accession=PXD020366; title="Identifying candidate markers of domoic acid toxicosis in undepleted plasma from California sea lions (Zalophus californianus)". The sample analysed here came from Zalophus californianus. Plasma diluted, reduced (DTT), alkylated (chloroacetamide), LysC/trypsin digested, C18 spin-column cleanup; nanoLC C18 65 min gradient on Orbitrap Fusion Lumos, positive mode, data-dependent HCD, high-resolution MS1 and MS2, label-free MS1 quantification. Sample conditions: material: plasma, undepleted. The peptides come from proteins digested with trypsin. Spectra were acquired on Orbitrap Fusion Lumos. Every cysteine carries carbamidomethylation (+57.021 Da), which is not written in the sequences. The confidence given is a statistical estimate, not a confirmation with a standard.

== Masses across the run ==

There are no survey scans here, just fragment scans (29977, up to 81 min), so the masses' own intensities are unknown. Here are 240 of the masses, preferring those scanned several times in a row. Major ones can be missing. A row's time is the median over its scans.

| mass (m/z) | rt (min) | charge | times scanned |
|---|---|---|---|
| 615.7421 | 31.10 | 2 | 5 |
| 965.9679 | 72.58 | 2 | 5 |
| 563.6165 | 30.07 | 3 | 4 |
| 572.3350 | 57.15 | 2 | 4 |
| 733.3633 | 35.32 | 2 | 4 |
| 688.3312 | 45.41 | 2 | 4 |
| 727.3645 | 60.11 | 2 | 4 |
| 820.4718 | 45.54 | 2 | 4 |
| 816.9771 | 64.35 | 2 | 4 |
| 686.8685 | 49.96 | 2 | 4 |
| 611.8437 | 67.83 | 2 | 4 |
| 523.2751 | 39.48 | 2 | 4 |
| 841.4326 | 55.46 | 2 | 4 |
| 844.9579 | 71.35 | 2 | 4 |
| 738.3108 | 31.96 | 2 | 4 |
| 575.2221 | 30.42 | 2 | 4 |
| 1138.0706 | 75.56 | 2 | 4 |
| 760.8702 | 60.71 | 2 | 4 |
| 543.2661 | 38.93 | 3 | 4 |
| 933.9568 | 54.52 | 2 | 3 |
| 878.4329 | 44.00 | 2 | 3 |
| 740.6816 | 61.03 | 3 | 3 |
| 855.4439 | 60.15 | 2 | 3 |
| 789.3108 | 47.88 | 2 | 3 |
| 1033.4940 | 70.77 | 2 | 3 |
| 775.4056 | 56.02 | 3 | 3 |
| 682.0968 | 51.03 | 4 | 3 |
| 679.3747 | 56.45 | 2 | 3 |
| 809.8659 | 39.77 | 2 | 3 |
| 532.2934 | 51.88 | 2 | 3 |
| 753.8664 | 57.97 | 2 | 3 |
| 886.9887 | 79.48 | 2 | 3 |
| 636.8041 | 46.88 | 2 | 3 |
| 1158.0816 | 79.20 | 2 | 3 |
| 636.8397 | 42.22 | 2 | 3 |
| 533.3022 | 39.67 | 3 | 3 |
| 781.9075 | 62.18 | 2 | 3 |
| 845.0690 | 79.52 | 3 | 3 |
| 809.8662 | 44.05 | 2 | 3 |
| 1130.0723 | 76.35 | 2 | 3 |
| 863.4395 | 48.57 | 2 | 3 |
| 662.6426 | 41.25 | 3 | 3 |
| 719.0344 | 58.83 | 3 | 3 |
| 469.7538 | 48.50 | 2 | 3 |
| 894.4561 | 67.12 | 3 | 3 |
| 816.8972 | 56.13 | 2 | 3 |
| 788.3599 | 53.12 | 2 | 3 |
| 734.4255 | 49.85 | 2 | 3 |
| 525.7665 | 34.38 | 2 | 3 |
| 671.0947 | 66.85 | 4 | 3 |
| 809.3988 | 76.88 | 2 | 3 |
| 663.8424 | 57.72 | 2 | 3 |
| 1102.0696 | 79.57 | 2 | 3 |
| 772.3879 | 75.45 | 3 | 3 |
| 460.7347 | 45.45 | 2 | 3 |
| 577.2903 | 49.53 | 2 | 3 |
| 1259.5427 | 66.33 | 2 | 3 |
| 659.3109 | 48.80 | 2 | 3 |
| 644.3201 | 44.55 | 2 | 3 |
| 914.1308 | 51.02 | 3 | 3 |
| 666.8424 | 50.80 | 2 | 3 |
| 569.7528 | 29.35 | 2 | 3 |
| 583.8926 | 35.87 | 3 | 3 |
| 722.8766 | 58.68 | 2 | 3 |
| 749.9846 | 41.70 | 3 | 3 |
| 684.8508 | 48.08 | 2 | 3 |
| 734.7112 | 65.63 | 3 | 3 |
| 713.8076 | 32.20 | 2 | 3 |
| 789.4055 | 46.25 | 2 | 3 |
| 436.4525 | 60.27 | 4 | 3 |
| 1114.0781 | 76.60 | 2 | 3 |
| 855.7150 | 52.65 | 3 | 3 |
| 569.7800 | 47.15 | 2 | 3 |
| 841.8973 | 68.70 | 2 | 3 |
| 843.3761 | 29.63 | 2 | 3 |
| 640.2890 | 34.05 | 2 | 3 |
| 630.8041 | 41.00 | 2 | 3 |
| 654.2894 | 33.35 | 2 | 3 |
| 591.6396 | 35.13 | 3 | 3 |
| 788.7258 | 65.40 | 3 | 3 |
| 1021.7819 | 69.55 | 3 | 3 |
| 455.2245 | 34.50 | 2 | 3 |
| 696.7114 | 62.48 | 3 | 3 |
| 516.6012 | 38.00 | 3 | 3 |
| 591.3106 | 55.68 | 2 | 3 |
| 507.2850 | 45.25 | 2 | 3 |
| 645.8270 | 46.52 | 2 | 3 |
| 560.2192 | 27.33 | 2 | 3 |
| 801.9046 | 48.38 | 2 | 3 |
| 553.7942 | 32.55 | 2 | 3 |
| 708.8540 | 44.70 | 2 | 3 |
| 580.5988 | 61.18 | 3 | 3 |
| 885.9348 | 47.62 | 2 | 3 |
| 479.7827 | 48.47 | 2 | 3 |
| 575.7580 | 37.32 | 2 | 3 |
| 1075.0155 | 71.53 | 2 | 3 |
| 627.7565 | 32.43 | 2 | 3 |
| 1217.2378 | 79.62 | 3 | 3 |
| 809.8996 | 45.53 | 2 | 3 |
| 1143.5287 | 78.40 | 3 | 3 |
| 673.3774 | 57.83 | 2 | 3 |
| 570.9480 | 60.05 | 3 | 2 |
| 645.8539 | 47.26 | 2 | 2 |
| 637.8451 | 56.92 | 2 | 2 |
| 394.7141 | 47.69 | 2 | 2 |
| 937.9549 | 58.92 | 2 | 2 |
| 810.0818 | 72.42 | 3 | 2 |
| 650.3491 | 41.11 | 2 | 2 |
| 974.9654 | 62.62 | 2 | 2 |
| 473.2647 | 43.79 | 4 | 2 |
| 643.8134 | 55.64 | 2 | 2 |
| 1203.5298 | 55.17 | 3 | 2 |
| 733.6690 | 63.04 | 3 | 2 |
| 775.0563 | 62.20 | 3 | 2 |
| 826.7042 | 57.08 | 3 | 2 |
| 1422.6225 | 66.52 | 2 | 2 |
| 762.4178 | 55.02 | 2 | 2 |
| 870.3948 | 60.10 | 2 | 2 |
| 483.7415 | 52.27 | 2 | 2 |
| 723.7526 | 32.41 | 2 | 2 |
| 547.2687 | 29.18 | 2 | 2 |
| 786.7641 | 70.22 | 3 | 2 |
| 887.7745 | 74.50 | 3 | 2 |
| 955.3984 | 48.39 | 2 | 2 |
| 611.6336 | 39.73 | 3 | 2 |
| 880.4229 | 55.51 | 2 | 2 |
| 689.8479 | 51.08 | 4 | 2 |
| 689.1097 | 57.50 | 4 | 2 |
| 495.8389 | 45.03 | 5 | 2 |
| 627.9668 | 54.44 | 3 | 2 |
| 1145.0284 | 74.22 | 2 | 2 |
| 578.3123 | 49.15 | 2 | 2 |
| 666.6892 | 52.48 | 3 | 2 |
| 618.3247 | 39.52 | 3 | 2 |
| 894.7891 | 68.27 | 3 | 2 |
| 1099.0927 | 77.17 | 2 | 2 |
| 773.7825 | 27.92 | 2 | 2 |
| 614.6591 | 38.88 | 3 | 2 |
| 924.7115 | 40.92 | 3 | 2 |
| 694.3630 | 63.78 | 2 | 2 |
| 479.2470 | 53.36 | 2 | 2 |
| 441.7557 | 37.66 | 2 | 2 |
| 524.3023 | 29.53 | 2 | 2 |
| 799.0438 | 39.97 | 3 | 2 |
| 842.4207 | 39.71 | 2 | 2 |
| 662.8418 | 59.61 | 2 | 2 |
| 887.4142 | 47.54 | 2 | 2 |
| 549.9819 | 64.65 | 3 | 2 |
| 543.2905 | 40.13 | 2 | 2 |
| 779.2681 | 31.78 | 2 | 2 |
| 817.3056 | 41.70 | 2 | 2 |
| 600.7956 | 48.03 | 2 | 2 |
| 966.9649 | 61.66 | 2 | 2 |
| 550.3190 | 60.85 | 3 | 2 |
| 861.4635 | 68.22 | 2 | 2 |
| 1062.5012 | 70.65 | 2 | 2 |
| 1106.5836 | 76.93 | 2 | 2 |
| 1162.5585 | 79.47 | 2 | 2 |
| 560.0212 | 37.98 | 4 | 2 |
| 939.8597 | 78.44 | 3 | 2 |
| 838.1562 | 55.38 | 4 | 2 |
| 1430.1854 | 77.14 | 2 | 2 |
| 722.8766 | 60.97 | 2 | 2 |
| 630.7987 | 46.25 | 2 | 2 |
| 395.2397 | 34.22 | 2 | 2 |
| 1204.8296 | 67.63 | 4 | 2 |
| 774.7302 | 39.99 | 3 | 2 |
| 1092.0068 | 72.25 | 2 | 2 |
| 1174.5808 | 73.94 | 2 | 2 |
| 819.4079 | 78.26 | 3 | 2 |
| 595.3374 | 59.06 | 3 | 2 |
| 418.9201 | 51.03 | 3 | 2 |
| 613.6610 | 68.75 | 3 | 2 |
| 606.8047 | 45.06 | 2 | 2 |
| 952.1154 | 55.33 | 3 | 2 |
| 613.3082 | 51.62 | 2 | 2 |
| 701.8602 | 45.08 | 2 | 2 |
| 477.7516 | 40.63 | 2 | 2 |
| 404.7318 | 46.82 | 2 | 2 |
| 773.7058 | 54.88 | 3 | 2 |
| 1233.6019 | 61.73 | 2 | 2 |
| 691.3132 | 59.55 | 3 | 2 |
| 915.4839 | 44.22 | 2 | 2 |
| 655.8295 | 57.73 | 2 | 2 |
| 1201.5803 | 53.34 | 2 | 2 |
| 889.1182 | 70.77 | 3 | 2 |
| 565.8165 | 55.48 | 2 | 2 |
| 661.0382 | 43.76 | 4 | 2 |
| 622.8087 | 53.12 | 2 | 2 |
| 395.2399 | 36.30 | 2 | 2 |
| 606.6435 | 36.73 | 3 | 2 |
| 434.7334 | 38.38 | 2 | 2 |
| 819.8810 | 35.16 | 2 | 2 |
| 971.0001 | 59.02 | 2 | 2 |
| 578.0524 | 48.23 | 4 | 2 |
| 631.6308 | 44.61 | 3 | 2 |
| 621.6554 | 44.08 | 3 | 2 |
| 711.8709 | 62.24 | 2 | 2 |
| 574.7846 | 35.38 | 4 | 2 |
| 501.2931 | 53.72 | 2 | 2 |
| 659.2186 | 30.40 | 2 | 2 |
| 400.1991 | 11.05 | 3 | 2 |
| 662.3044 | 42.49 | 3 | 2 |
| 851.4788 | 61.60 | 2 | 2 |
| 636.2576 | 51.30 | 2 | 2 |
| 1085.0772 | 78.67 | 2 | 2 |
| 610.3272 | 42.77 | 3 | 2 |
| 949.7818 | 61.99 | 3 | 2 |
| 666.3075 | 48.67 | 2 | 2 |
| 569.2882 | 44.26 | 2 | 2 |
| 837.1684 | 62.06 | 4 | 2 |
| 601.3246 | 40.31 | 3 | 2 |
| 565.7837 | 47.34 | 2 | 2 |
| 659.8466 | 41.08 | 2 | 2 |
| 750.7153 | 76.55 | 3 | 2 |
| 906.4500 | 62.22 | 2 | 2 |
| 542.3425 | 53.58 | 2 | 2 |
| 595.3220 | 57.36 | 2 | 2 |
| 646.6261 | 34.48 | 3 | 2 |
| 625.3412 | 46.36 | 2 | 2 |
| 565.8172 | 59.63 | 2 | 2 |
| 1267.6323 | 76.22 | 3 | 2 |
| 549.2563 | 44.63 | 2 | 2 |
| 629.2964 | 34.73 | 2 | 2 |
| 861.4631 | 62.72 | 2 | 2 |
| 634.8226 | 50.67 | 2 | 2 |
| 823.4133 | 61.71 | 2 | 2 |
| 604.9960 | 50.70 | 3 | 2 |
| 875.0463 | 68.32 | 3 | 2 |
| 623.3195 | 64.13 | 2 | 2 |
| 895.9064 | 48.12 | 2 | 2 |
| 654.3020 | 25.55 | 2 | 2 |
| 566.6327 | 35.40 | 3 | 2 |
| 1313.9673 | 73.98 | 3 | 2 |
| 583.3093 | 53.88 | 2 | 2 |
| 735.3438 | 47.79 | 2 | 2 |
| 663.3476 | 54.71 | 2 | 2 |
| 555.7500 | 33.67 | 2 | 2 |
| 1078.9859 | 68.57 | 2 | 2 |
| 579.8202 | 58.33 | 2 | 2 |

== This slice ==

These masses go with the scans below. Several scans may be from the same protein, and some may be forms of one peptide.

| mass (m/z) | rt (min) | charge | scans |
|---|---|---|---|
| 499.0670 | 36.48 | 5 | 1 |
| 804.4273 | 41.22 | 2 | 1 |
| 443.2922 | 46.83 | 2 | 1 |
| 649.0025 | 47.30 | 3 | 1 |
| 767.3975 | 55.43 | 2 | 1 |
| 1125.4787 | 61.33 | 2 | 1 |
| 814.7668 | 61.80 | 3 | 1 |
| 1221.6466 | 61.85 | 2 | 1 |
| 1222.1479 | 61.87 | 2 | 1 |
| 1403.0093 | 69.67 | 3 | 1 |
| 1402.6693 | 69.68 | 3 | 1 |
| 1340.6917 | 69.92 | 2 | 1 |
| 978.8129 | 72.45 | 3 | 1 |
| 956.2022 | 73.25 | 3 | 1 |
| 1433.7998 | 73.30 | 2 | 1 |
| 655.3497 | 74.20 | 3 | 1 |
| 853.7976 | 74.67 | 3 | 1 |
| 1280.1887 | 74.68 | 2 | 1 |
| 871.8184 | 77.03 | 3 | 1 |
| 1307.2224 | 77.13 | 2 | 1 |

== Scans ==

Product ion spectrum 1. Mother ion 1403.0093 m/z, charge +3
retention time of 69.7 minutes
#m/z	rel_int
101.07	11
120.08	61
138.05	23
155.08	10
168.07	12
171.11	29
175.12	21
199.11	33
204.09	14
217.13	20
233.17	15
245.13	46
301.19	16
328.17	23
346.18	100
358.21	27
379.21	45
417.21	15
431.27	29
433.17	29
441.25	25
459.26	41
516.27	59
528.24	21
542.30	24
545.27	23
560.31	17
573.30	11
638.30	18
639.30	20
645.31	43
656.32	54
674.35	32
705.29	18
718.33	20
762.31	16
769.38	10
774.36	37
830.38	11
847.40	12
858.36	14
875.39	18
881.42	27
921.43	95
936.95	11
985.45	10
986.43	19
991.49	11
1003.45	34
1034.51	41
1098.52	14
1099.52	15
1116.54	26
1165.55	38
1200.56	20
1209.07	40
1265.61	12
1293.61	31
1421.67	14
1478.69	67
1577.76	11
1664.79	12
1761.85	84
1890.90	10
Fragment matches:
y(1) 175.12
y(3) 379.21
y(4) 516.27
y(5) 645.31
y(6) 774.36
y(7) 921.43
y(8) 1034.51
y(9) 1165.55
y(10) 1293.61
y(11) 1421.67
y(12) 1478.69
y(13) 1577.76
y(14) 1664.79
y(15) 1761.85
y(15)^2 881.42
y(22)^2 1209.07
y(23)^2 1265.61
b(2) 199.11
b(3) 346.18
b(4) 459.26
b(5) 560.31
b(6) 674.35
b(9) 991.49
y(10)-18^2 638.30
y(16)-17^2 936.95
y(22)-17^2 1200.56
b(3)-18 328.17
b(4)-18 441.25
b(5)-18 542.30
a(2) 171.11
a(4) 431.27
PG internal 155.08
PF-28 internal 217.13
PF internal 245.13
PFI internal 358.21
PGYD internal 433.17
PGTSGQ internal 528.24
PFITN internal 573.30
imm. Q 101.07
imm. F 120.08
Proposed sequence: TPFITNPGYDTGNGIQLPGTSGQQPSVGQQMIFEEHGFR via the M+1 peak (good, 95%)

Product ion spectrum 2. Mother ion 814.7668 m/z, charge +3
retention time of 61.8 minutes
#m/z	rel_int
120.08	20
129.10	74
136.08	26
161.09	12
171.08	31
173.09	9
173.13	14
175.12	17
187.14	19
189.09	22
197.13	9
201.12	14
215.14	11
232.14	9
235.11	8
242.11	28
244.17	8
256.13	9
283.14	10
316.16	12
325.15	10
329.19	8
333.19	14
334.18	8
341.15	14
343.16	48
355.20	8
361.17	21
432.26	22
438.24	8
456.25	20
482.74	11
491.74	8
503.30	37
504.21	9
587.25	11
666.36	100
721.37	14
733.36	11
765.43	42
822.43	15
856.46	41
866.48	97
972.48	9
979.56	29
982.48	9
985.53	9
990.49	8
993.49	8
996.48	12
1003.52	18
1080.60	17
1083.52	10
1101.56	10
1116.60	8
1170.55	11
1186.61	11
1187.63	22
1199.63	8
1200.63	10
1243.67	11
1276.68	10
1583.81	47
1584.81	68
Fragment matches:
y(1) 175.12
y(2) 232.14
y(3) 333.19
y(4) 432.26
y(5) 503.30
y(6) 666.36
y(7) 765.43
y(8) 866.48
y(9) 979.56
y(10) 1080.60
y(11) 1243.67
y(15) 1583.81
y(16)^2 856.46
b(2) 189.09
b(4) 361.17
b(13) 1199.63
y(3)-17 316.16
b(2)-18 171.08
b(3)-18 242.11
b(4)-18 343.16
b(5)-18 456.25
a(2) 161.09
TA internal 173.09
IS-28 internal 173.13
TI-28 internal 187.14
TI-18 internal 197.13
IS internal 201.12
TI internal 215.14
YA internal 235.11
PGAD internal 341.15
PGADY internal 504.21
imm. Y 136.08
b(13) M+1 1200.63
y(15) M+1 1584.81
Proposed sequence: STATISGLKPGADYTITVYAVTGR (firm, 99%)

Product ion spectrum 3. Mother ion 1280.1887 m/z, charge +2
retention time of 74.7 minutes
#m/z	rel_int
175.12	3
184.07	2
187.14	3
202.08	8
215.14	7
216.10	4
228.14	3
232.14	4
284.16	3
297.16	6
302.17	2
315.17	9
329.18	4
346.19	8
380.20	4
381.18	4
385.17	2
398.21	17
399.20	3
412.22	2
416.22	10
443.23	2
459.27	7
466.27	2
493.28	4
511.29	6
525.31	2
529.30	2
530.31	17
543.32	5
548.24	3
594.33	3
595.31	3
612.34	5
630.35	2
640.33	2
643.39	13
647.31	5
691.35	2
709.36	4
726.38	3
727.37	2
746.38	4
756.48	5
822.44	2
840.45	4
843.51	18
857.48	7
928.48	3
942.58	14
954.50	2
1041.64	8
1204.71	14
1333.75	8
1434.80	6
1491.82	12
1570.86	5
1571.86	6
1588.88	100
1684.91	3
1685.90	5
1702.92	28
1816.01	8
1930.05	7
Fragment matches:
y(1) 175.12
y(2) 232.14
y(3) 346.19
y(4) 459.27
y(5) 530.31
y(6) 643.39
y(7) 756.48
y(8) 843.51
y(9) 942.58
y(10) 1041.64
y(11) 1204.71
y(12) 1333.75
y(13) 1434.80
y(14) 1491.82
y(15) 1588.88
y(16) 1702.92
y(17) 1816.01
y(18) 1930.05
b(2) 202.08
b(3) 315.17
b(4) 416.22
b(5) 529.30
b(6) 630.35
b(8) 857.48
y(15)-18 1570.86
y(15)-17 1571.86
y(16)-18 1684.91
y(16)-17 1685.90
b(2)-18 184.07
b(3)-18 297.16
b(4)-18 398.21
b(5)-18 511.29
b(6)-18 612.34
b(7)-18 726.38
b(7)-17 727.37
b(8)-17 840.45
b(9)-17 954.50
IT-28 internal 187.14
IT internal 215.14
TN internal 216.10
NL internal 228.14
SIT-18 internal 284.16
SIT internal 302.17
LTN internal 329.18
PGTE internal 385.17
TNLN internal 443.23
PGTEY internal 548.24
PGTEYV internal 647.31
Proposed sequence: NSITLTNLNPGTEYVVSIIALNGR (firm, 99%)

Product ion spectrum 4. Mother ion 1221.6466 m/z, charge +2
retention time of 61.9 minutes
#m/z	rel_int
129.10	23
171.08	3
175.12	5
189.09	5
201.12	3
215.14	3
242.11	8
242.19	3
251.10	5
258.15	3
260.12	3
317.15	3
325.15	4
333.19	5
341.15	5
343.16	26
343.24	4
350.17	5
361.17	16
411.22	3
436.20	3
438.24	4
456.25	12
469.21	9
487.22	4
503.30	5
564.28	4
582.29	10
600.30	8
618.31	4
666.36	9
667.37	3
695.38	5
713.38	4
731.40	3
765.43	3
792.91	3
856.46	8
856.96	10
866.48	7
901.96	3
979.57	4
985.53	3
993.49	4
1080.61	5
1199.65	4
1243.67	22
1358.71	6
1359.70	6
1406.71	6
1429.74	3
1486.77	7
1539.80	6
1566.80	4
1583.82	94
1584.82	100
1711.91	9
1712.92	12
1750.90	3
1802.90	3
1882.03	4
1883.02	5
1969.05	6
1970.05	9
The same neutral mass as scan 2, in a different charge state and at about the same time. Recurring here: that scan's y(6), y(7), y(8), y(9), y(10), y(11), y(15) and y(16)^2.
Fragment matches:
y(1) 175.12
y(3) 333.19
y(5) 503.30
y(6) 666.36
y(7) 765.43
y(8) 866.48
y(9) 979.57
y(10) 1080.61
y(11) 1243.67
y(12) 1358.71
y(13) 1429.74
y(14) 1486.77
y(15) 1583.82
y(16) 1711.91
y(16)^2 856.46
y(18) 1882.03
y(19) 1969.05
b(2) 189.09
b(3) 260.12
b(4) 361.17
b(7) 618.31
b(8) 731.40
b(13) 1199.65
y(15)-17 1566.80
b(2)-18 171.08
b(3)-18 242.11
b(4)-18 343.16
b(5)-18 456.25
b(7)-18 600.30
b(8)-18 713.38
IS internal 201.12
TI internal 215.14
LK internal 242.19
ISG internal 258.15
PGAD internal 341.15
y(16)^2 M+1 856.96
y(15) M+1 1584.82
y(16) M+1 1712.92
y(18) M+1 1883.02
y(19) M+1 1970.05
Proposed sequence: STATISGLKPGADYTITVYAVTGR (firm, 99%)

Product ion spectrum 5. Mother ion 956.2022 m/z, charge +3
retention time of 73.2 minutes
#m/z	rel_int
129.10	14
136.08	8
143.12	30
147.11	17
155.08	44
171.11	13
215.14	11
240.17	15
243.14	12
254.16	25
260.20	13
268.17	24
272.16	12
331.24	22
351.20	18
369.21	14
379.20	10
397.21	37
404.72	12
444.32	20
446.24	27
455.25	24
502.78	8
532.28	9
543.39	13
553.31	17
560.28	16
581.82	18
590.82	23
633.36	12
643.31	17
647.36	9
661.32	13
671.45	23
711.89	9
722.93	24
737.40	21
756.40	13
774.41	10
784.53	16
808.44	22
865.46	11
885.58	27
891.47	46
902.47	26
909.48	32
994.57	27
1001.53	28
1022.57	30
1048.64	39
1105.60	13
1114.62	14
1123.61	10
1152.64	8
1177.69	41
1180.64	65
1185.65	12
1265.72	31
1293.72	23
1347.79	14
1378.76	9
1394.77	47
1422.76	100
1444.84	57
Fragment matches:
y(1) 147.11
y(2) 260.20
y(3) 331.24
y(4) 444.32
y(5) 543.39
y(6) 671.45
y(7) 784.53
y(8) 885.58
y(9) 1048.64
y(10) 1177.69
y(12) 1347.79
y(13) 1444.84
y(13)^2 722.93
b(2) 254.16
b(7) 737.40
b(8) 808.44
b(8)^2 404.72
b(9) 909.48
b(9)^2 455.25
b(10) 1022.57
b(11) 1123.61
b(12) 1180.64
b(12)^2 590.82
b(13) 1293.72
b(13)^2 647.36
b(14) 1422.76
b(14)^2 711.89
y(1)-18 129.10
b(9)-18 891.47
b(9)-18^2 446.24
b(10)-18^2 502.78
b(11)-18 1105.60
b(11)-18^2 553.31
b(12)-18^2 581.82
a(10) 994.57
a(12) 1152.64
a(13) 1265.72
a(14) 1394.77
GL-28 internal 143.12
PG internal 155.08
GL internal 171.11
TI internal 215.14
LE internal 243.14
PGI internal 268.17
ITG internal 272.16
GLEP internal 397.21
PGIEY internal 560.28
PGIEYT internal 661.32
imm. Y 136.08
Proposed sequence: PRPGVTEATITGLEPGIEYTIQVIALK (firm, 99%)

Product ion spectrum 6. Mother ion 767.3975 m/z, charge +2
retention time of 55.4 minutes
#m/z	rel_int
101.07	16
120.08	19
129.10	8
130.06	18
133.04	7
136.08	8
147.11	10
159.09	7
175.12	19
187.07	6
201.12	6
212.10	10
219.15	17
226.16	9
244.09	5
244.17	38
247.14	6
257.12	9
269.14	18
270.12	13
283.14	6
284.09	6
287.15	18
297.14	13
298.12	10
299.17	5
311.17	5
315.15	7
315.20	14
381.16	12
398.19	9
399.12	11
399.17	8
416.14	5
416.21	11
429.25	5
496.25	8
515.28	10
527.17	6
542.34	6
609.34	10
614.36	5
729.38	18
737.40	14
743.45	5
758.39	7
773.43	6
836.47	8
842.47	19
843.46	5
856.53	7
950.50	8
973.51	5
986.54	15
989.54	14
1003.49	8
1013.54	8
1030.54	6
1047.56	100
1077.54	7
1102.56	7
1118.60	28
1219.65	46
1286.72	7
Fragment matches:
y(1) 175.12
y(4) 496.25
y(5) 609.34
y(6) 737.40
y(7) 836.47
y(8) 950.50
y(9) 1047.56
y(10) 1118.60
y(11) 1219.65
b(2) 315.15
y(9)-17 1030.54
y(9)-18^2 515.28
b(2)-18 297.14
b(2)-17 298.12
b(3)-18 398.19
b(3)-17 399.17
a(1) 101.07
a(2) 287.15
precursor-18^2 758.39
PN internal 212.10
APN internal 283.14
PNV internal 311.17
imm. Y 136.08
imm. W 159.09
Proposed sequence: QWTAPNVQLTGYR (firm, 99%)

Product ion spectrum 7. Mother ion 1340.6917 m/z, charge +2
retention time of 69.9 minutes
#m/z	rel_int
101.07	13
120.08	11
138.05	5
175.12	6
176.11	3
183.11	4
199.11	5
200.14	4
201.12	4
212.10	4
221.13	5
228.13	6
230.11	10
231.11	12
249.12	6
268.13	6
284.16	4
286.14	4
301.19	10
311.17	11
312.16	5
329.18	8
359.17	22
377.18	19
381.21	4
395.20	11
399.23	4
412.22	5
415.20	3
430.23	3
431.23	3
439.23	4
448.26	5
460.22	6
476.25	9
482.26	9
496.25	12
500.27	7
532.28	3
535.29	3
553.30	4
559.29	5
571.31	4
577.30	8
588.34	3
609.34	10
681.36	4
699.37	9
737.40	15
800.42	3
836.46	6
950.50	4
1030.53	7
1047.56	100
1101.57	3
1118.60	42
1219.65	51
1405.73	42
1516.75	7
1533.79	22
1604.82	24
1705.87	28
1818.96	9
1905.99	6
Relative to scan 6, this peptide measures about 1146.59 Da heavier. Recurring here: scan 6's y(4), y(5), y(6), y(7), y(8), y(9), y(10) and y(11).
Fragment matches:
y(1) 175.12
y(3) 395.20
y(4) 496.25
y(5) 609.34
y(6) 737.40
y(7) 836.46
y(8) 950.50
y(9) 1047.56
y(10) 1118.60
y(11) 1219.65
y(12) 1405.73
y(13) 1533.79
y(14) 1604.82
y(15) 1705.87
y(16) 1818.96
y(17) 1905.99
b(2) 249.12
b(3) 377.18
b(4) 476.25
b(5) 577.30
y(9)-17 1030.53
y(10)-17 1101.57
y(13)-17 1516.75
b(2)-18 231.11
b(3)-18 359.17
b(5)-18 559.29
a(2) 221.13
a(4) 448.26
VT-18 internal 183.11
TP internal 199.11
QV-28 internal 200.14
VT internal 201.12
PN internal 212.10
QV internal 228.13
TQ internal 230.11
PTS-18 internal 268.13
PTS internal 286.14
PNV internal 311.17
TQV internal 329.18
VTPT internal 399.23
TQVT internal 430.23
PNVQ internal 439.23
PTSLT internal 500.27
PTSLTA internal 571.31
imm. Q 101.07
imm. F 120.08
Proposed sequence: FTQVTPTSLTAQWTAPNVQLTGYR (firm, 99%)

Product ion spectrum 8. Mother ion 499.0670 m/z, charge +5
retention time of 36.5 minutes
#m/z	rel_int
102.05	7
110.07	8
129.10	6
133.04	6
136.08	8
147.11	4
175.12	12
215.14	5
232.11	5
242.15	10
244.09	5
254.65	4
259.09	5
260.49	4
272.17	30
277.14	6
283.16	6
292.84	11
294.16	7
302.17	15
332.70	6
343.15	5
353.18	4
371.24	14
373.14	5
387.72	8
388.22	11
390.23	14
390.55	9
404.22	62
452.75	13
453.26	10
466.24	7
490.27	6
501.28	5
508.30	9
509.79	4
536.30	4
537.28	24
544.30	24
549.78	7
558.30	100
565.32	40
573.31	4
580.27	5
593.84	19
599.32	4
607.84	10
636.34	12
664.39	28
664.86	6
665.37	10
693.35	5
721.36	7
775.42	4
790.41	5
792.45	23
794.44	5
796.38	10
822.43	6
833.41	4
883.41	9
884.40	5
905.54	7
Fragment matches:
y(1) 175.12
y(2) 272.17
y(3) 371.24
y(4) 508.30
y(4)^2 254.65
y(5) 565.32
y(5)^2 283.16
y(6) 664.39
y(6)^2 332.70
y(7) 792.45
y(8) 905.54
b(6)^2 404.22
b(7)^2 452.75
b(7)^3 302.17
b(8)^2 501.28
b(9)^2 558.30
b(10)^2 607.84
b(11)^2 664.86
y(7)-17 775.42
y(7)-17^2 388.22
y(10)-18^2 573.31
b(2)-17 277.14
b(6)-17 790.41
b(9)-17^2 549.78
b(10)-17^2 599.32
IQ internal 242.15
NE internal 244.09
EE internal 259.09
NEE internal 373.14
imm. E 102.05
imm. H 110.07
imm. Y 136.08
Proposed sequence: HRPRPYPPNVNEEIQVGHVPR (firm, 99%)

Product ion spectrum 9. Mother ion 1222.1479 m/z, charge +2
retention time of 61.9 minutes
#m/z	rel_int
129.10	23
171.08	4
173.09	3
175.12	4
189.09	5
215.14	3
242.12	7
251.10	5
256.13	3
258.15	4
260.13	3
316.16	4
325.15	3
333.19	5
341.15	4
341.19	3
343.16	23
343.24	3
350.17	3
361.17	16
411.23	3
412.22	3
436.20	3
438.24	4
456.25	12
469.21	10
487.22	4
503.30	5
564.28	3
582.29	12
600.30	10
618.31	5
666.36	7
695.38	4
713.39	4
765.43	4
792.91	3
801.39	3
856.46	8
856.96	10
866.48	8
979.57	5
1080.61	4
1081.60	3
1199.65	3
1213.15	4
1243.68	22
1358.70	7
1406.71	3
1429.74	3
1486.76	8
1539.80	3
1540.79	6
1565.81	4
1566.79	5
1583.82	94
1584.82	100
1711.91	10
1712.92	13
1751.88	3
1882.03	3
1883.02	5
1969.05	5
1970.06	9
Fragment matches:
y(1) 175.12
y(3) 333.19
y(5) 503.30
y(6) 666.36
y(7) 765.43
y(8) 866.48
y(9) 979.57
y(10) 1080.61
y(11) 1243.68
y(12) 1358.70
y(13) 1429.74
y(14) 1486.76
y(15) 1583.82
y(16) 1711.91
y(16)^2 856.46
y(18) 1882.03
y(19) 1969.05
b(2) 189.09
b(3) 260.13
b(4) 361.17
b(7) 618.31
y(15)-18 1565.81
y(15)-17 1566.79
b(2)-18 171.08
b(3)-18 242.12
b(4)-18 343.16
b(5)-18 456.25
b(7)-18 600.30
b(8)-18 713.39
precursor-17^2 1213.15
TA internal 173.09
TI internal 215.14
ISG internal 258.15
PGAD internal 341.15
y(16)^2 M+1 856.96
y(15) M+1 1584.82
y(16) M+1 1712.92
y(18) M+1 1883.02
y(19) M+1 1970.06
Proposed sequence: STATISGLKPGADYTITVYAVTGR via the M+1 peak (firm, 99%)

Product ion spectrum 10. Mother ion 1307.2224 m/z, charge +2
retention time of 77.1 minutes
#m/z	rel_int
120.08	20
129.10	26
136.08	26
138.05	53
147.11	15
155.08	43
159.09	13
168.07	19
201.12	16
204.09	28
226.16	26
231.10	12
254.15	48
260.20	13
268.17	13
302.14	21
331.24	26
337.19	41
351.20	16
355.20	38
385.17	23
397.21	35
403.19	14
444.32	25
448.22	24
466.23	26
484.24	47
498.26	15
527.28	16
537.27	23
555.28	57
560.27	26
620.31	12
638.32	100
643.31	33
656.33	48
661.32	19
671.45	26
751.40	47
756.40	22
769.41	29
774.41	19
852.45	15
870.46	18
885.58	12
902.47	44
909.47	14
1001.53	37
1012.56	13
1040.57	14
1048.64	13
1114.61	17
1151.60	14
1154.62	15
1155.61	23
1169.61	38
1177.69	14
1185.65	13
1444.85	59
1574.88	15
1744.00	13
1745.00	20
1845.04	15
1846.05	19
Compared with scan 5, this peptide measures about 253.15 Da lighter. Recurring here: scan 5's y(2), y(3), y(4), y(6), y(8), y(9), y(10) and y(13). Moved by the same mass: scan 5's b(7) to 484.24 (b(5) here), b(8) to 555.28 (b(6) here), b(9) to 656.33 (b(7) here), b(10) to 769.41 (b(8) here), b(11) to 870.46 (b(9) here).
Fragment matches:
y(1) 147.11
y(2) 260.20
y(3) 331.24
y(4) 444.32
y(6) 671.45
y(8) 885.58
y(9) 1048.64
y(10) 1177.69
y(13) 1444.85
y(16) 1744.00
y(17) 1845.04
b(2) 155.08
b(3) 254.15
b(4) 355.20
b(5) 484.24
b(6) 555.28
b(7) 656.33
b(8) 769.41
b(9) 870.46
b(11) 1040.57
b(12) 1169.61
y(1)-18 129.10
b(4)-18 337.19
b(5)-18 466.23
b(6)-18 537.27
b(7)-18 638.32
b(8)-18 751.40
b(9)-18 852.45
b(10)-18 909.47
b(12)-18 1151.60
a(3) 226.16
a(6) 527.28
VT internal 201.12
TE internal 231.10
PGI internal 268.17
TEA internal 302.14
GLEP internal 397.21
TEAT internal 403.19
PGIEY internal 560.27
PGIEYT internal 661.32
imm. Y 136.08
y(16) M+1 1745.00
y(17) M+1 1846.05
Proposed sequence: PGVTEATITGLEPGIEYTIQVIALK (firm, 99%)

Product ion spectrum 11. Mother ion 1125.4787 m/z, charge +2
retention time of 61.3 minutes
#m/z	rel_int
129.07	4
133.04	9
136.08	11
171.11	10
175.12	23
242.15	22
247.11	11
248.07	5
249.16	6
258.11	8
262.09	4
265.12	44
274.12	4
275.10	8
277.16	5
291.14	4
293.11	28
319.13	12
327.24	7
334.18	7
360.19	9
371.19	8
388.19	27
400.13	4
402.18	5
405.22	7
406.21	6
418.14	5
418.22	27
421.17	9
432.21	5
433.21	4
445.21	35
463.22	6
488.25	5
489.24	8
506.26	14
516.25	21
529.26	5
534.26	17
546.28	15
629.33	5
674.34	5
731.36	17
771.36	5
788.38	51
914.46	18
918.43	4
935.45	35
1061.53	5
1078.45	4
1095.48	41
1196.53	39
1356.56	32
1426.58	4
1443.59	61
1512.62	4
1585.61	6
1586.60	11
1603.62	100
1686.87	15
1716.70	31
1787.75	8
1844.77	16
Fragment matches:
y(1) 175.12
y(3) 418.22
y(4) 546.28
y(5) 674.34
y(6) 731.36
y(7) 788.38
y(8) 935.45
y(9) 1095.48
y(10) 1196.53
y(11) 1356.56
y(12) 1443.59
y(13) 1603.62
y(14) 1716.70
y(15) 1787.75
y(16) 1844.77
b(2) 293.11
b(4) 463.22
b(5) 534.26
y(4)-17 529.26
y(7)-17 771.36
y(8)-17 918.43
y(9)-17 1078.45
y(12)-17 1426.58
y(13)-18 1585.61
y(13)-17 1586.60
b(2)-18 275.10
b(3)-18 388.19
b(4)-18 445.21
b(5)-18 516.25
b(6)-18 629.33
a(2) 265.12
a(5) 506.26
GA internal 129.07
LG internal 171.11
LGA internal 242.15
CS internal 248.07
YL-28 internal 249.16
CT internal 262.09
IC internal 274.12
YL internal 277.16
YLG internal 334.18
GAIC internal 402.18
YLGA internal 405.22
imm. C(cam) 133.04
imm. Y 136.08
Proposed sequence: EYLGAICSCTCFGGQQGWR (firm, 99%)

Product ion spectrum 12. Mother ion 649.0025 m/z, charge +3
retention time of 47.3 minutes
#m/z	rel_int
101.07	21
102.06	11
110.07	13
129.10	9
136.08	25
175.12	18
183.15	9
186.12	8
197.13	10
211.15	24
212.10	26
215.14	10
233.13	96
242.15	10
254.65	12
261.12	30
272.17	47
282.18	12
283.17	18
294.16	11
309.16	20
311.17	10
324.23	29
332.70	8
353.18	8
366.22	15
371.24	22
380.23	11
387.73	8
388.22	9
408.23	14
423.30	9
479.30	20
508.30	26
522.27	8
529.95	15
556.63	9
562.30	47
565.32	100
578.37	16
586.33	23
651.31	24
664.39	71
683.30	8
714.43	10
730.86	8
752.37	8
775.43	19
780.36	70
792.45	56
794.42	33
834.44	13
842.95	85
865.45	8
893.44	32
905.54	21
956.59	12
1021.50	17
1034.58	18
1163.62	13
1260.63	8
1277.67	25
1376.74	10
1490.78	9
Compared with scan 8, this peptide measures about 546.31 Da lighter. The peaks in common include scan 8's y(4), y(4)^2, y(5), y(5)^2, y(6), y(6)^2, y(7) and y(8).
Fragment matches:
y(1) 175.12
y(2) 272.17
y(3) 371.24
y(3)^2 186.12
y(4) 508.30
y(4)^2 254.65
y(5) 565.32
y(5)^2 283.17
y(6) 664.39
y(6)^2 332.70
y(7) 792.45
y(8) 905.54
y(9) 1034.58
y(10) 1163.62
y(11) 1277.67
y(12) 1376.74
y(13) 1490.78
y(14)^2 794.42
y(14)^3 529.95
y(15)^2 842.95
y(15)^3 562.30
b(2) 261.12
y(7)-17 775.43
y(7)-17^2 388.22
y(11)-17 1260.63
y(15)-17^2 834.44
b(6)-17 651.31
a(2) 233.13
VP internal 197.13
PN internal 212.10
IQ internal 242.15
VGH internal 294.16
PPN internal 309.16
PNV internal 311.17
PPNV internal 408.23
PPNVN internal 522.27
PNVNEE internal 683.30
imm. Q 101.07
imm. E 102.06
imm. H 110.07
imm. Y 136.08
Proposed sequence: PYPPNVNEEIQVGHVPR (firm, 99%)

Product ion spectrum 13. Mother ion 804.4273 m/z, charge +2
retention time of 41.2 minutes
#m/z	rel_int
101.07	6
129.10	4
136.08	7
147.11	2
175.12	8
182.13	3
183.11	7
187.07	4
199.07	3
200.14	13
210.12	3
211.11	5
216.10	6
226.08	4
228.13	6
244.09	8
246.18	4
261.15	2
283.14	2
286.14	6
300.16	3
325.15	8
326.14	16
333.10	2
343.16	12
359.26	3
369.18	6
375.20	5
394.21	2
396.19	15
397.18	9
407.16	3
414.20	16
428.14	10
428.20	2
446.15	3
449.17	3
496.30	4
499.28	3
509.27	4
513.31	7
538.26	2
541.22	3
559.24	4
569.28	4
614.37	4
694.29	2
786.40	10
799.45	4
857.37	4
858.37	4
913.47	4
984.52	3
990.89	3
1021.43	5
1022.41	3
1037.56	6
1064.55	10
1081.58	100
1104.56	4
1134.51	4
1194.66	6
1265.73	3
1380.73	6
Fragment matches:
y(1) 175.12
y(4) 513.31
y(5) 614.37
y(7) 799.45
y(9) 984.52
y(10) 1081.58
y(11) 1194.66
y(13) 1380.73
b(2) 228.13
b(3) 343.16
b(4) 414.20
y(4)-17 496.30
y(10)-17 1064.55
b(2)-18 210.12
b(2)-17 211.11
b(3)-18 325.15
b(3)-17 326.14
b(4)-18 396.19
b(4)-17 397.18
b(5)-18 509.27
a(1) 101.07
a(2) 200.14
DA internal 187.07
PAN internal 283.14
VDA internal 286.14
DAI internal 300.16
Proposed sequence: QVDAIPANGQTPIQR (firm, 99%)

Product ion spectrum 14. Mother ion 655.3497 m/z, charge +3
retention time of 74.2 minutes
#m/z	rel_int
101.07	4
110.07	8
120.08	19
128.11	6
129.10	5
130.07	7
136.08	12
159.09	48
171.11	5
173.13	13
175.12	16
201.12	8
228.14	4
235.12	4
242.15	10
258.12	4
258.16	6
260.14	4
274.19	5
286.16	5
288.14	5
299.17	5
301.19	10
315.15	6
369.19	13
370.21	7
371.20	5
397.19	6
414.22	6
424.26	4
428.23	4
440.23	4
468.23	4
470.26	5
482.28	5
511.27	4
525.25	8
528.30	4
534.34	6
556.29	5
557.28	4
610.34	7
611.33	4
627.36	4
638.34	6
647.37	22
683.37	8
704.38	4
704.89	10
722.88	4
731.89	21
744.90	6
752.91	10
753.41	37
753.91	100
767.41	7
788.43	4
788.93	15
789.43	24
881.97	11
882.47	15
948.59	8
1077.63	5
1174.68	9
Fragment matches:
y(1) 175.12
y(2) 274.19
y(4) 534.34
y(13)^2 753.91
y(14)^2 789.43
y(15)^2 882.47
b(2) 201.12
y(9)-17^2 556.29
y(13)-18^2 744.90
b(3)-18 369.19
b(4)-18 440.23
a(2) 173.13
WA internal 258.12
TW-28 internal 260.14
TW internal 288.14
imm. F 120.08
imm. W 159.09
Proposed sequence: VTWAPPPSIELTNFLVR and an aluminium ion in place of three protons (+23.958 Da), position not fixed by the fragments (tentative, 40%); something unlisted (tentative, 60%)

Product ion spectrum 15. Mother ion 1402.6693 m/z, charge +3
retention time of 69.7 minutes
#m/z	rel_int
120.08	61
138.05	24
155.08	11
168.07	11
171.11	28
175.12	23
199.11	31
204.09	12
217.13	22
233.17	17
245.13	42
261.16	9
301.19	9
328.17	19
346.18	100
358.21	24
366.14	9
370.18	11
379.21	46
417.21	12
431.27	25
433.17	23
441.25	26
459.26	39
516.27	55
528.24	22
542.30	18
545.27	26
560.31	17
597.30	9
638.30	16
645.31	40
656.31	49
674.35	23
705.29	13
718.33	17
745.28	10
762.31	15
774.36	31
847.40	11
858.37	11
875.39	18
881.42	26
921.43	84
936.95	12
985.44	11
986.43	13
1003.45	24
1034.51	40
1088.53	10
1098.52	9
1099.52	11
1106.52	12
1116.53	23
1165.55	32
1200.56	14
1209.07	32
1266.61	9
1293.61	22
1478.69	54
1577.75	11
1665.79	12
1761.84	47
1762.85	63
Fragment matches:
y(1) 175.12
y(3) 379.21
y(4) 516.27
y(5) 645.31
y(6) 774.36
y(7) 921.43
y(8) 1034.51
y(9) 1165.55
y(10) 1293.61
y(12) 1478.69
y(13) 1577.75
y(15) 1761.84
y(15)^2 881.42
y(22)^2 1209.07
b(2) 199.11
b(3) 346.18
b(4) 459.26
b(5) 560.31
b(6) 674.35
b(10) 1106.52
y(10)-18^2 638.30
y(16)-17^2 936.95
y(22)-17^2 1200.56
b(3)-18 328.17
b(4)-18 441.25
b(5)-18 542.30
a(2) 171.11
a(4) 431.27
PG internal 155.08
PF-28 internal 217.13
FI-28 internal 233.17
PF internal 245.13
FI internal 261.16
PFI internal 358.21
PGYD internal 433.17
PGTSGQ internal 528.24
PSVGQQ internal 597.30
imm. F 120.08
y(15) M+1 1762.85
Proposed sequence: TPFITNPGYDTGNGIQLPGTSGQQPSVGQQMIFEEHGFR (firm, 99%)

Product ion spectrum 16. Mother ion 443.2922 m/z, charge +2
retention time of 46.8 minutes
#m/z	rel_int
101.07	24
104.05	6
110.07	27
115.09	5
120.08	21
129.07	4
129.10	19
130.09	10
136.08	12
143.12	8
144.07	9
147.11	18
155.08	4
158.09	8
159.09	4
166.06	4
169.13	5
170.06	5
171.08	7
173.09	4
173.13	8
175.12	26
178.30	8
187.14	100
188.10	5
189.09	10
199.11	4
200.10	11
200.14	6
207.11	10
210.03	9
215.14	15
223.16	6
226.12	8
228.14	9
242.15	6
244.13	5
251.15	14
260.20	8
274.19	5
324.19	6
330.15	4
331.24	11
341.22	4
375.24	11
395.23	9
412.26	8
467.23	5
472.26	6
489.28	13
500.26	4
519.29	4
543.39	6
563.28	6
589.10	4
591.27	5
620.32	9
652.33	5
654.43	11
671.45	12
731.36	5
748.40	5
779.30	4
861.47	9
Compared with scan 10, the neutral mass is about 1727.86 Da lighter. The peaks in common include that scan's y(1), y(2), y(3) and y(6).
Fragment matches:
y(1) 147.11
y(2) 260.20
y(3) 331.24
y(5) 543.39
y(6) 671.45
b(2) 215.14
y(1)-18 129.10
y(1)-17 130.09
y(6)-17 654.43
a(2) 187.14
IQV internal 341.22
QVIA internal 412.26
imm. Q 101.07
Proposed sequence: TIQVIALK (firm, 98%)

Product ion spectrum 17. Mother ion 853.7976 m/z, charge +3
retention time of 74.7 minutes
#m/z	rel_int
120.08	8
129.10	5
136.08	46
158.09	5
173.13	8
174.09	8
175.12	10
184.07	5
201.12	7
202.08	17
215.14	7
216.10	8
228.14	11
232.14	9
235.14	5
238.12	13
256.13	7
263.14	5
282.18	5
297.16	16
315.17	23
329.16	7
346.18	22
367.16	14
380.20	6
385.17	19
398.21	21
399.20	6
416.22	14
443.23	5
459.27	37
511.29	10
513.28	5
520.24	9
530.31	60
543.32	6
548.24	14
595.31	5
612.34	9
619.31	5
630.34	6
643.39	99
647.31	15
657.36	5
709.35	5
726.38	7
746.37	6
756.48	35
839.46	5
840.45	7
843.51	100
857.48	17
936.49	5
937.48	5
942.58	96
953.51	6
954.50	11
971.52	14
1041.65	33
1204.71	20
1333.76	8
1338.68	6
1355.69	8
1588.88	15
The same neutral mass as scan 3, in a different charge state and at about the same time. Recurring here: scan 3's y(6), y(7), y(8), y(9), y(10), y(11), y(12) and y(15).
Fragment matches:
y(1) 175.12
y(2) 232.14
y(3) 346.18
y(4) 459.27
y(5) 530.31
y(6) 643.39
y(7) 756.48
y(8) 843.51
y(9) 942.58
y(10) 1041.65
y(11) 1204.71
y(12) 1333.76
y(15) 1588.88
b(2) 202.08
b(3) 315.17
b(4) 416.22
b(6) 630.34
b(8) 857.48
b(9) 971.52
b(13) 1355.69
y(1)-17 158.09
y(3)-17 329.16
y(5)-17 513.28
b(2)-18 184.07
b(3)-18 297.16
b(4)-18 398.21
b(5)-18 511.29
b(6)-18 612.34
b(7)-18 726.38
b(8)-18 839.46
b(8)-17 840.45
b(9)-18 953.51
b(9)-17 954.50
a(2) 174.09
SI-28 internal 173.13
SI internal 201.12
IT internal 215.14
TN internal 216.10
NL internal 228.14
YV-28 internal 235.14
PGT-18 internal 238.12
PGT internal 256.13
YV internal 263.14
PGTE internal 385.17
TNLN internal 443.23
PGTEY internal 548.24
PGTEYV internal 647.31
imm. Y 136.08
Proposed sequence: NSITLTNLNPGTEYVVSIIALNGR (firm, 99%)

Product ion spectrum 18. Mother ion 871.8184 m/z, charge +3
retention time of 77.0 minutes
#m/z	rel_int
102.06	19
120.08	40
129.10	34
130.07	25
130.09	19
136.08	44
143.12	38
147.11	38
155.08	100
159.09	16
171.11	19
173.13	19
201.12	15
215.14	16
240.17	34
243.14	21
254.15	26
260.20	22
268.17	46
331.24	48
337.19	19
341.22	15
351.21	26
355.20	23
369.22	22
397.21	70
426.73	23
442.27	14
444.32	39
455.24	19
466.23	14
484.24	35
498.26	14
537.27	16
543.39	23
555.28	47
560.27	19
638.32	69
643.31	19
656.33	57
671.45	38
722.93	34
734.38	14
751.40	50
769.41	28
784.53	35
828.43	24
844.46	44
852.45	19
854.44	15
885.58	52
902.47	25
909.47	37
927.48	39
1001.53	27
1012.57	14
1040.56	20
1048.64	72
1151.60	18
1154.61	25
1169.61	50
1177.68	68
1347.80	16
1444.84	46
The same neutral mass as scan 10, at another charge and at about the same time. Recurring here: scan 10's y(2), y(3), y(4), y(6), y(8), y(9), y(10) and y(13).
Fragment matches:
y(1) 147.11
y(2) 260.20
y(3) 331.24
y(4) 444.32
y(5) 543.39
y(6) 671.45
y(7) 784.53
y(8) 885.58
y(9) 1048.64
y(10) 1177.68
y(12) 1347.80
y(13) 1444.84
y(13)^2 722.93
b(2) 155.08
b(3) 254.15
b(4) 355.20
b(5) 484.24
b(6) 555.28
b(7) 656.33
b(8) 769.41
b(10) 927.48
b(11) 1040.56
b(12) 1169.61
y(1)-18 129.10
y(1)-17 130.09
b(4)-18 337.19
b(5)-18 466.23
b(6)-18 537.27
b(7)-18 638.32
b(8)-18 751.40
b(9)-18 852.45
b(10)-18 909.47
b(12)-18 1151.60
a(11) 1012.57
GL-28 internal 143.12
GL internal 171.11
VT-28 internal 173.13
VT internal 201.12
TI internal 215.14
LE internal 243.14
PGI internal 268.17
IQV internal 341.22
GLEP internal 397.21
TIQV internal 442.27
PGIEY internal 560.27
imm. E 102.06
imm. Y 136.08
Proposed sequence: PGVTEATITGLEPGIEYTIQVIALK (firm, 99%)

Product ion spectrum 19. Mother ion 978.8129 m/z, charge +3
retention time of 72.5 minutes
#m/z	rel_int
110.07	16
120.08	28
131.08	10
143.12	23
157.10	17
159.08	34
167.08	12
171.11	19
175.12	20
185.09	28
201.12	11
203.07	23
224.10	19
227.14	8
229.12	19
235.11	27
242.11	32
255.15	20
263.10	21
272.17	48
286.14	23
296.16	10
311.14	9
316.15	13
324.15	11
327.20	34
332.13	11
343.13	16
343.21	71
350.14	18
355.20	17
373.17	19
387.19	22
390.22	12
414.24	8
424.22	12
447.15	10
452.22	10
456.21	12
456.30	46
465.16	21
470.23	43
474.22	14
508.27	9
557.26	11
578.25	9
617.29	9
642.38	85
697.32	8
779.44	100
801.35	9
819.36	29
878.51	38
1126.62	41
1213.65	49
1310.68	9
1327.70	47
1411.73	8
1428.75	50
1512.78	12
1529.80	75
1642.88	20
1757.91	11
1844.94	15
Fragment matches:
y(1) 175.12
y(2) 272.17
y(3) 343.21
y(4) 456.30
y(5) 642.38
y(6) 779.44
y(6)^2 390.22
y(7) 878.51
y(9) 1126.62
y(10) 1213.65
y(11) 1327.70
y(12) 1428.75
y(13) 1529.80
y(14) 1642.88
y(15) 1757.91
y(16) 1844.94
b(2) 159.08
b(4) 387.19
b(5) 474.22
y(2)-17 255.15
y(11)-17 1310.68
y(12)-17 1411.73
y(13)-17 1512.78
b(5)-18 456.21
b(8)-18 697.32
a(2) 131.08
GL-28 internal 143.12
SP-28 internal 157.10
SP-18 internal 167.08
GL internal 171.11
SP internal 185.09
TV internal 201.12
DS internal 203.07
PSG-18 internal 224.10
LD internal 229.12
FS internal 235.11
PSG internal 242.11
DF internal 263.10
GLD internal 286.14
LDS internal 316.15
HW internal 324.15
DFS-18 internal 332.13
DFS internal 350.14
PSGI internal 355.20
GLDS internal 373.17
DFSD internal 465.16
PSGID internal 470.23
HWIA internal 508.27
imm. H 110.07
imm. F 120.08
Proposed sequence: TGLDSPSGIDFSDITTNSFTVHWIAPR (firm, 99%)

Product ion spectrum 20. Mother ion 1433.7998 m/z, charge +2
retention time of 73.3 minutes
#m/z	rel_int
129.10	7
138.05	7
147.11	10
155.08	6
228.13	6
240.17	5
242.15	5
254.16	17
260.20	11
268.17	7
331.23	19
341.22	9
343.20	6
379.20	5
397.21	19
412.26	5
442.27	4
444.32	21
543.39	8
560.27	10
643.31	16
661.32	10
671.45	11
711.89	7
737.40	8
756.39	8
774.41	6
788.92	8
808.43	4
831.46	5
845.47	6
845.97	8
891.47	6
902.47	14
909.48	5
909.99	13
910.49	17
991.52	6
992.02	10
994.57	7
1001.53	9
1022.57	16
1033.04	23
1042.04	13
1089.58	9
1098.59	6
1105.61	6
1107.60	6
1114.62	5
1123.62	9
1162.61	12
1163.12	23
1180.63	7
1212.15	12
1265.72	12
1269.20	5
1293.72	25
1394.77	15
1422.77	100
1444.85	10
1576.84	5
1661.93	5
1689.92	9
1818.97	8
The same neutral mass as scan 5, at another charge and at about the same time. Shared peaks include scan 5's b(14)^2, y(1), y(2), y(3), y(4), y(5), y(6) and y(13).
Fragment matches:
y(1) 147.11
y(2) 260.20
y(3) 331.23
y(4) 444.32
y(5) 543.39
y(6) 671.45
y(13) 1444.85
b(2) 254.16
b(7) 737.40
b(8) 808.43
b(9) 909.48
b(10) 1022.57
b(11) 1123.62
b(12) 1180.63
b(13) 1293.72
b(14) 1422.77
b(14)^2 711.89
b(16) 1576.84
b(16)^2 788.92
b(17) 1689.92
b(17)^2 845.47
b(18) 1818.97
b(18)^2 909.99
b(19)^2 991.52
b(20)^2 1042.04
b(21)^2 1098.59
b(22)^2 1162.61
b(23)^2 1212.15
y(1)-18 129.10
b(9)-18 891.47
b(11)-18 1105.61
b(20)-18^2 1033.04
b(21)-18^2 1089.58
a(10) 994.57
a(13) 1265.72
a(14) 1394.77
a(17) 1661.93
PG internal 155.08
QV internal 228.13
IQ internal 242.15
PGI internal 268.17
IQV internal 341.22
TIQ internal 343.20
GLEP internal 397.21
QVIA internal 412.26
TIQV internal 442.27
PGIEY internal 560.27
PGIEYT internal 661.32
b(17)^2 M+1 845.97
b(18)^2 M+1 910.49
b(19)^2 M+1 992.02
b(22)^2 M+1 1163.12
Proposed sequence: PRPGVTEATITGLEPGIEYTIQVIALK (firm, 99%)

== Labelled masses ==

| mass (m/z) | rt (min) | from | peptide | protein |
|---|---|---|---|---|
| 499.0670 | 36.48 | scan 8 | HRPRPYPPNVNEEIQVGHVPR | FN1 |
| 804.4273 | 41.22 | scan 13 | QVDAIPANGQTPIQR | FN1 |
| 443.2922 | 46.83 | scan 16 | TIQVIALK | FN1 |
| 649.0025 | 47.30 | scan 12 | PYPPNVNEEIQVGHVPR | FN1 |
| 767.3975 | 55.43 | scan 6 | QWTAPNVQLTGYR | FN1 |
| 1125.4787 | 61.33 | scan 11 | EYLGAICSCTCFGGQQGWR | FN1 |
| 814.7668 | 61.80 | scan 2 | STATISGLKPGADYTITVYAVTGR | FN1 |
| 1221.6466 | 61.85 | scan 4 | STATISGLKPGADYTITVYAVTGR | FN1 |
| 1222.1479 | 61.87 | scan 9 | STATISGLKPGADYTITVYAVTGR via the M+1 peak | FN1 |
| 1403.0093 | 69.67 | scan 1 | TPFITNPGYDTGNGIQLPGTSGQQPSVGQQMIFEEHGFR via the M+1 peak | FN1 |
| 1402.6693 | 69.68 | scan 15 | TPFITNPGYDTGNGIQLPGTSGQQPSVGQQMIFEEHGFR | FN1 |
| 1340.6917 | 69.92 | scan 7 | FTQVTPTSLTAQWTAPNVQLTGYR | FN1 |
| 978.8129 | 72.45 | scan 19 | TGLDSPSGIDFSDITTNSFTVHWIAPR | FN1 |
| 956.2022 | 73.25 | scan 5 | PRPGVTEATITGLEPGIEYTIQVIALK | FN1 |
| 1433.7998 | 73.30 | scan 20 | PRPGVTEATITGLEPGIEYTIQVIALK | FN1 |
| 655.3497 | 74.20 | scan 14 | VTWAPPPSIELTNFLVR, carrying an aluminium ion in place of three protons (+23.958 Da) at an undetermined site (only a guess) | FN1, if the peptide is right |
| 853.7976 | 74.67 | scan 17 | NSITLTNLNPGTEYVVSIIALNGR | FN1 |
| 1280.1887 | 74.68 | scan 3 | NSITLTNLNPGTEYVVSIIALNGR | FN1 |
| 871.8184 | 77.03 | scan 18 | PGVTEATITGLEPGIEYTIQVIALK | FN1 |
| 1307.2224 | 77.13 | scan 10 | PGVTEATITGLEPGIEYTIQVIALK | FN1 |

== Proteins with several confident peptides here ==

- Scans 1, 2, 3, 4, 5, 6, 7, 8, 9, 10, 11, 12, 13, 15, 16, 17, 18, 19 and 20: 13 peptides of Fibronectin (FN1, A0A6J2CPG5). These scans cover residues 1357-1383, 1412-1435, 1502-1525, 1731-1754, 1846-1860, 1952-1978, 2021-2059, 2072-2092 and 2312-2330 of its 2386 residues. Scan 14 may belong here too.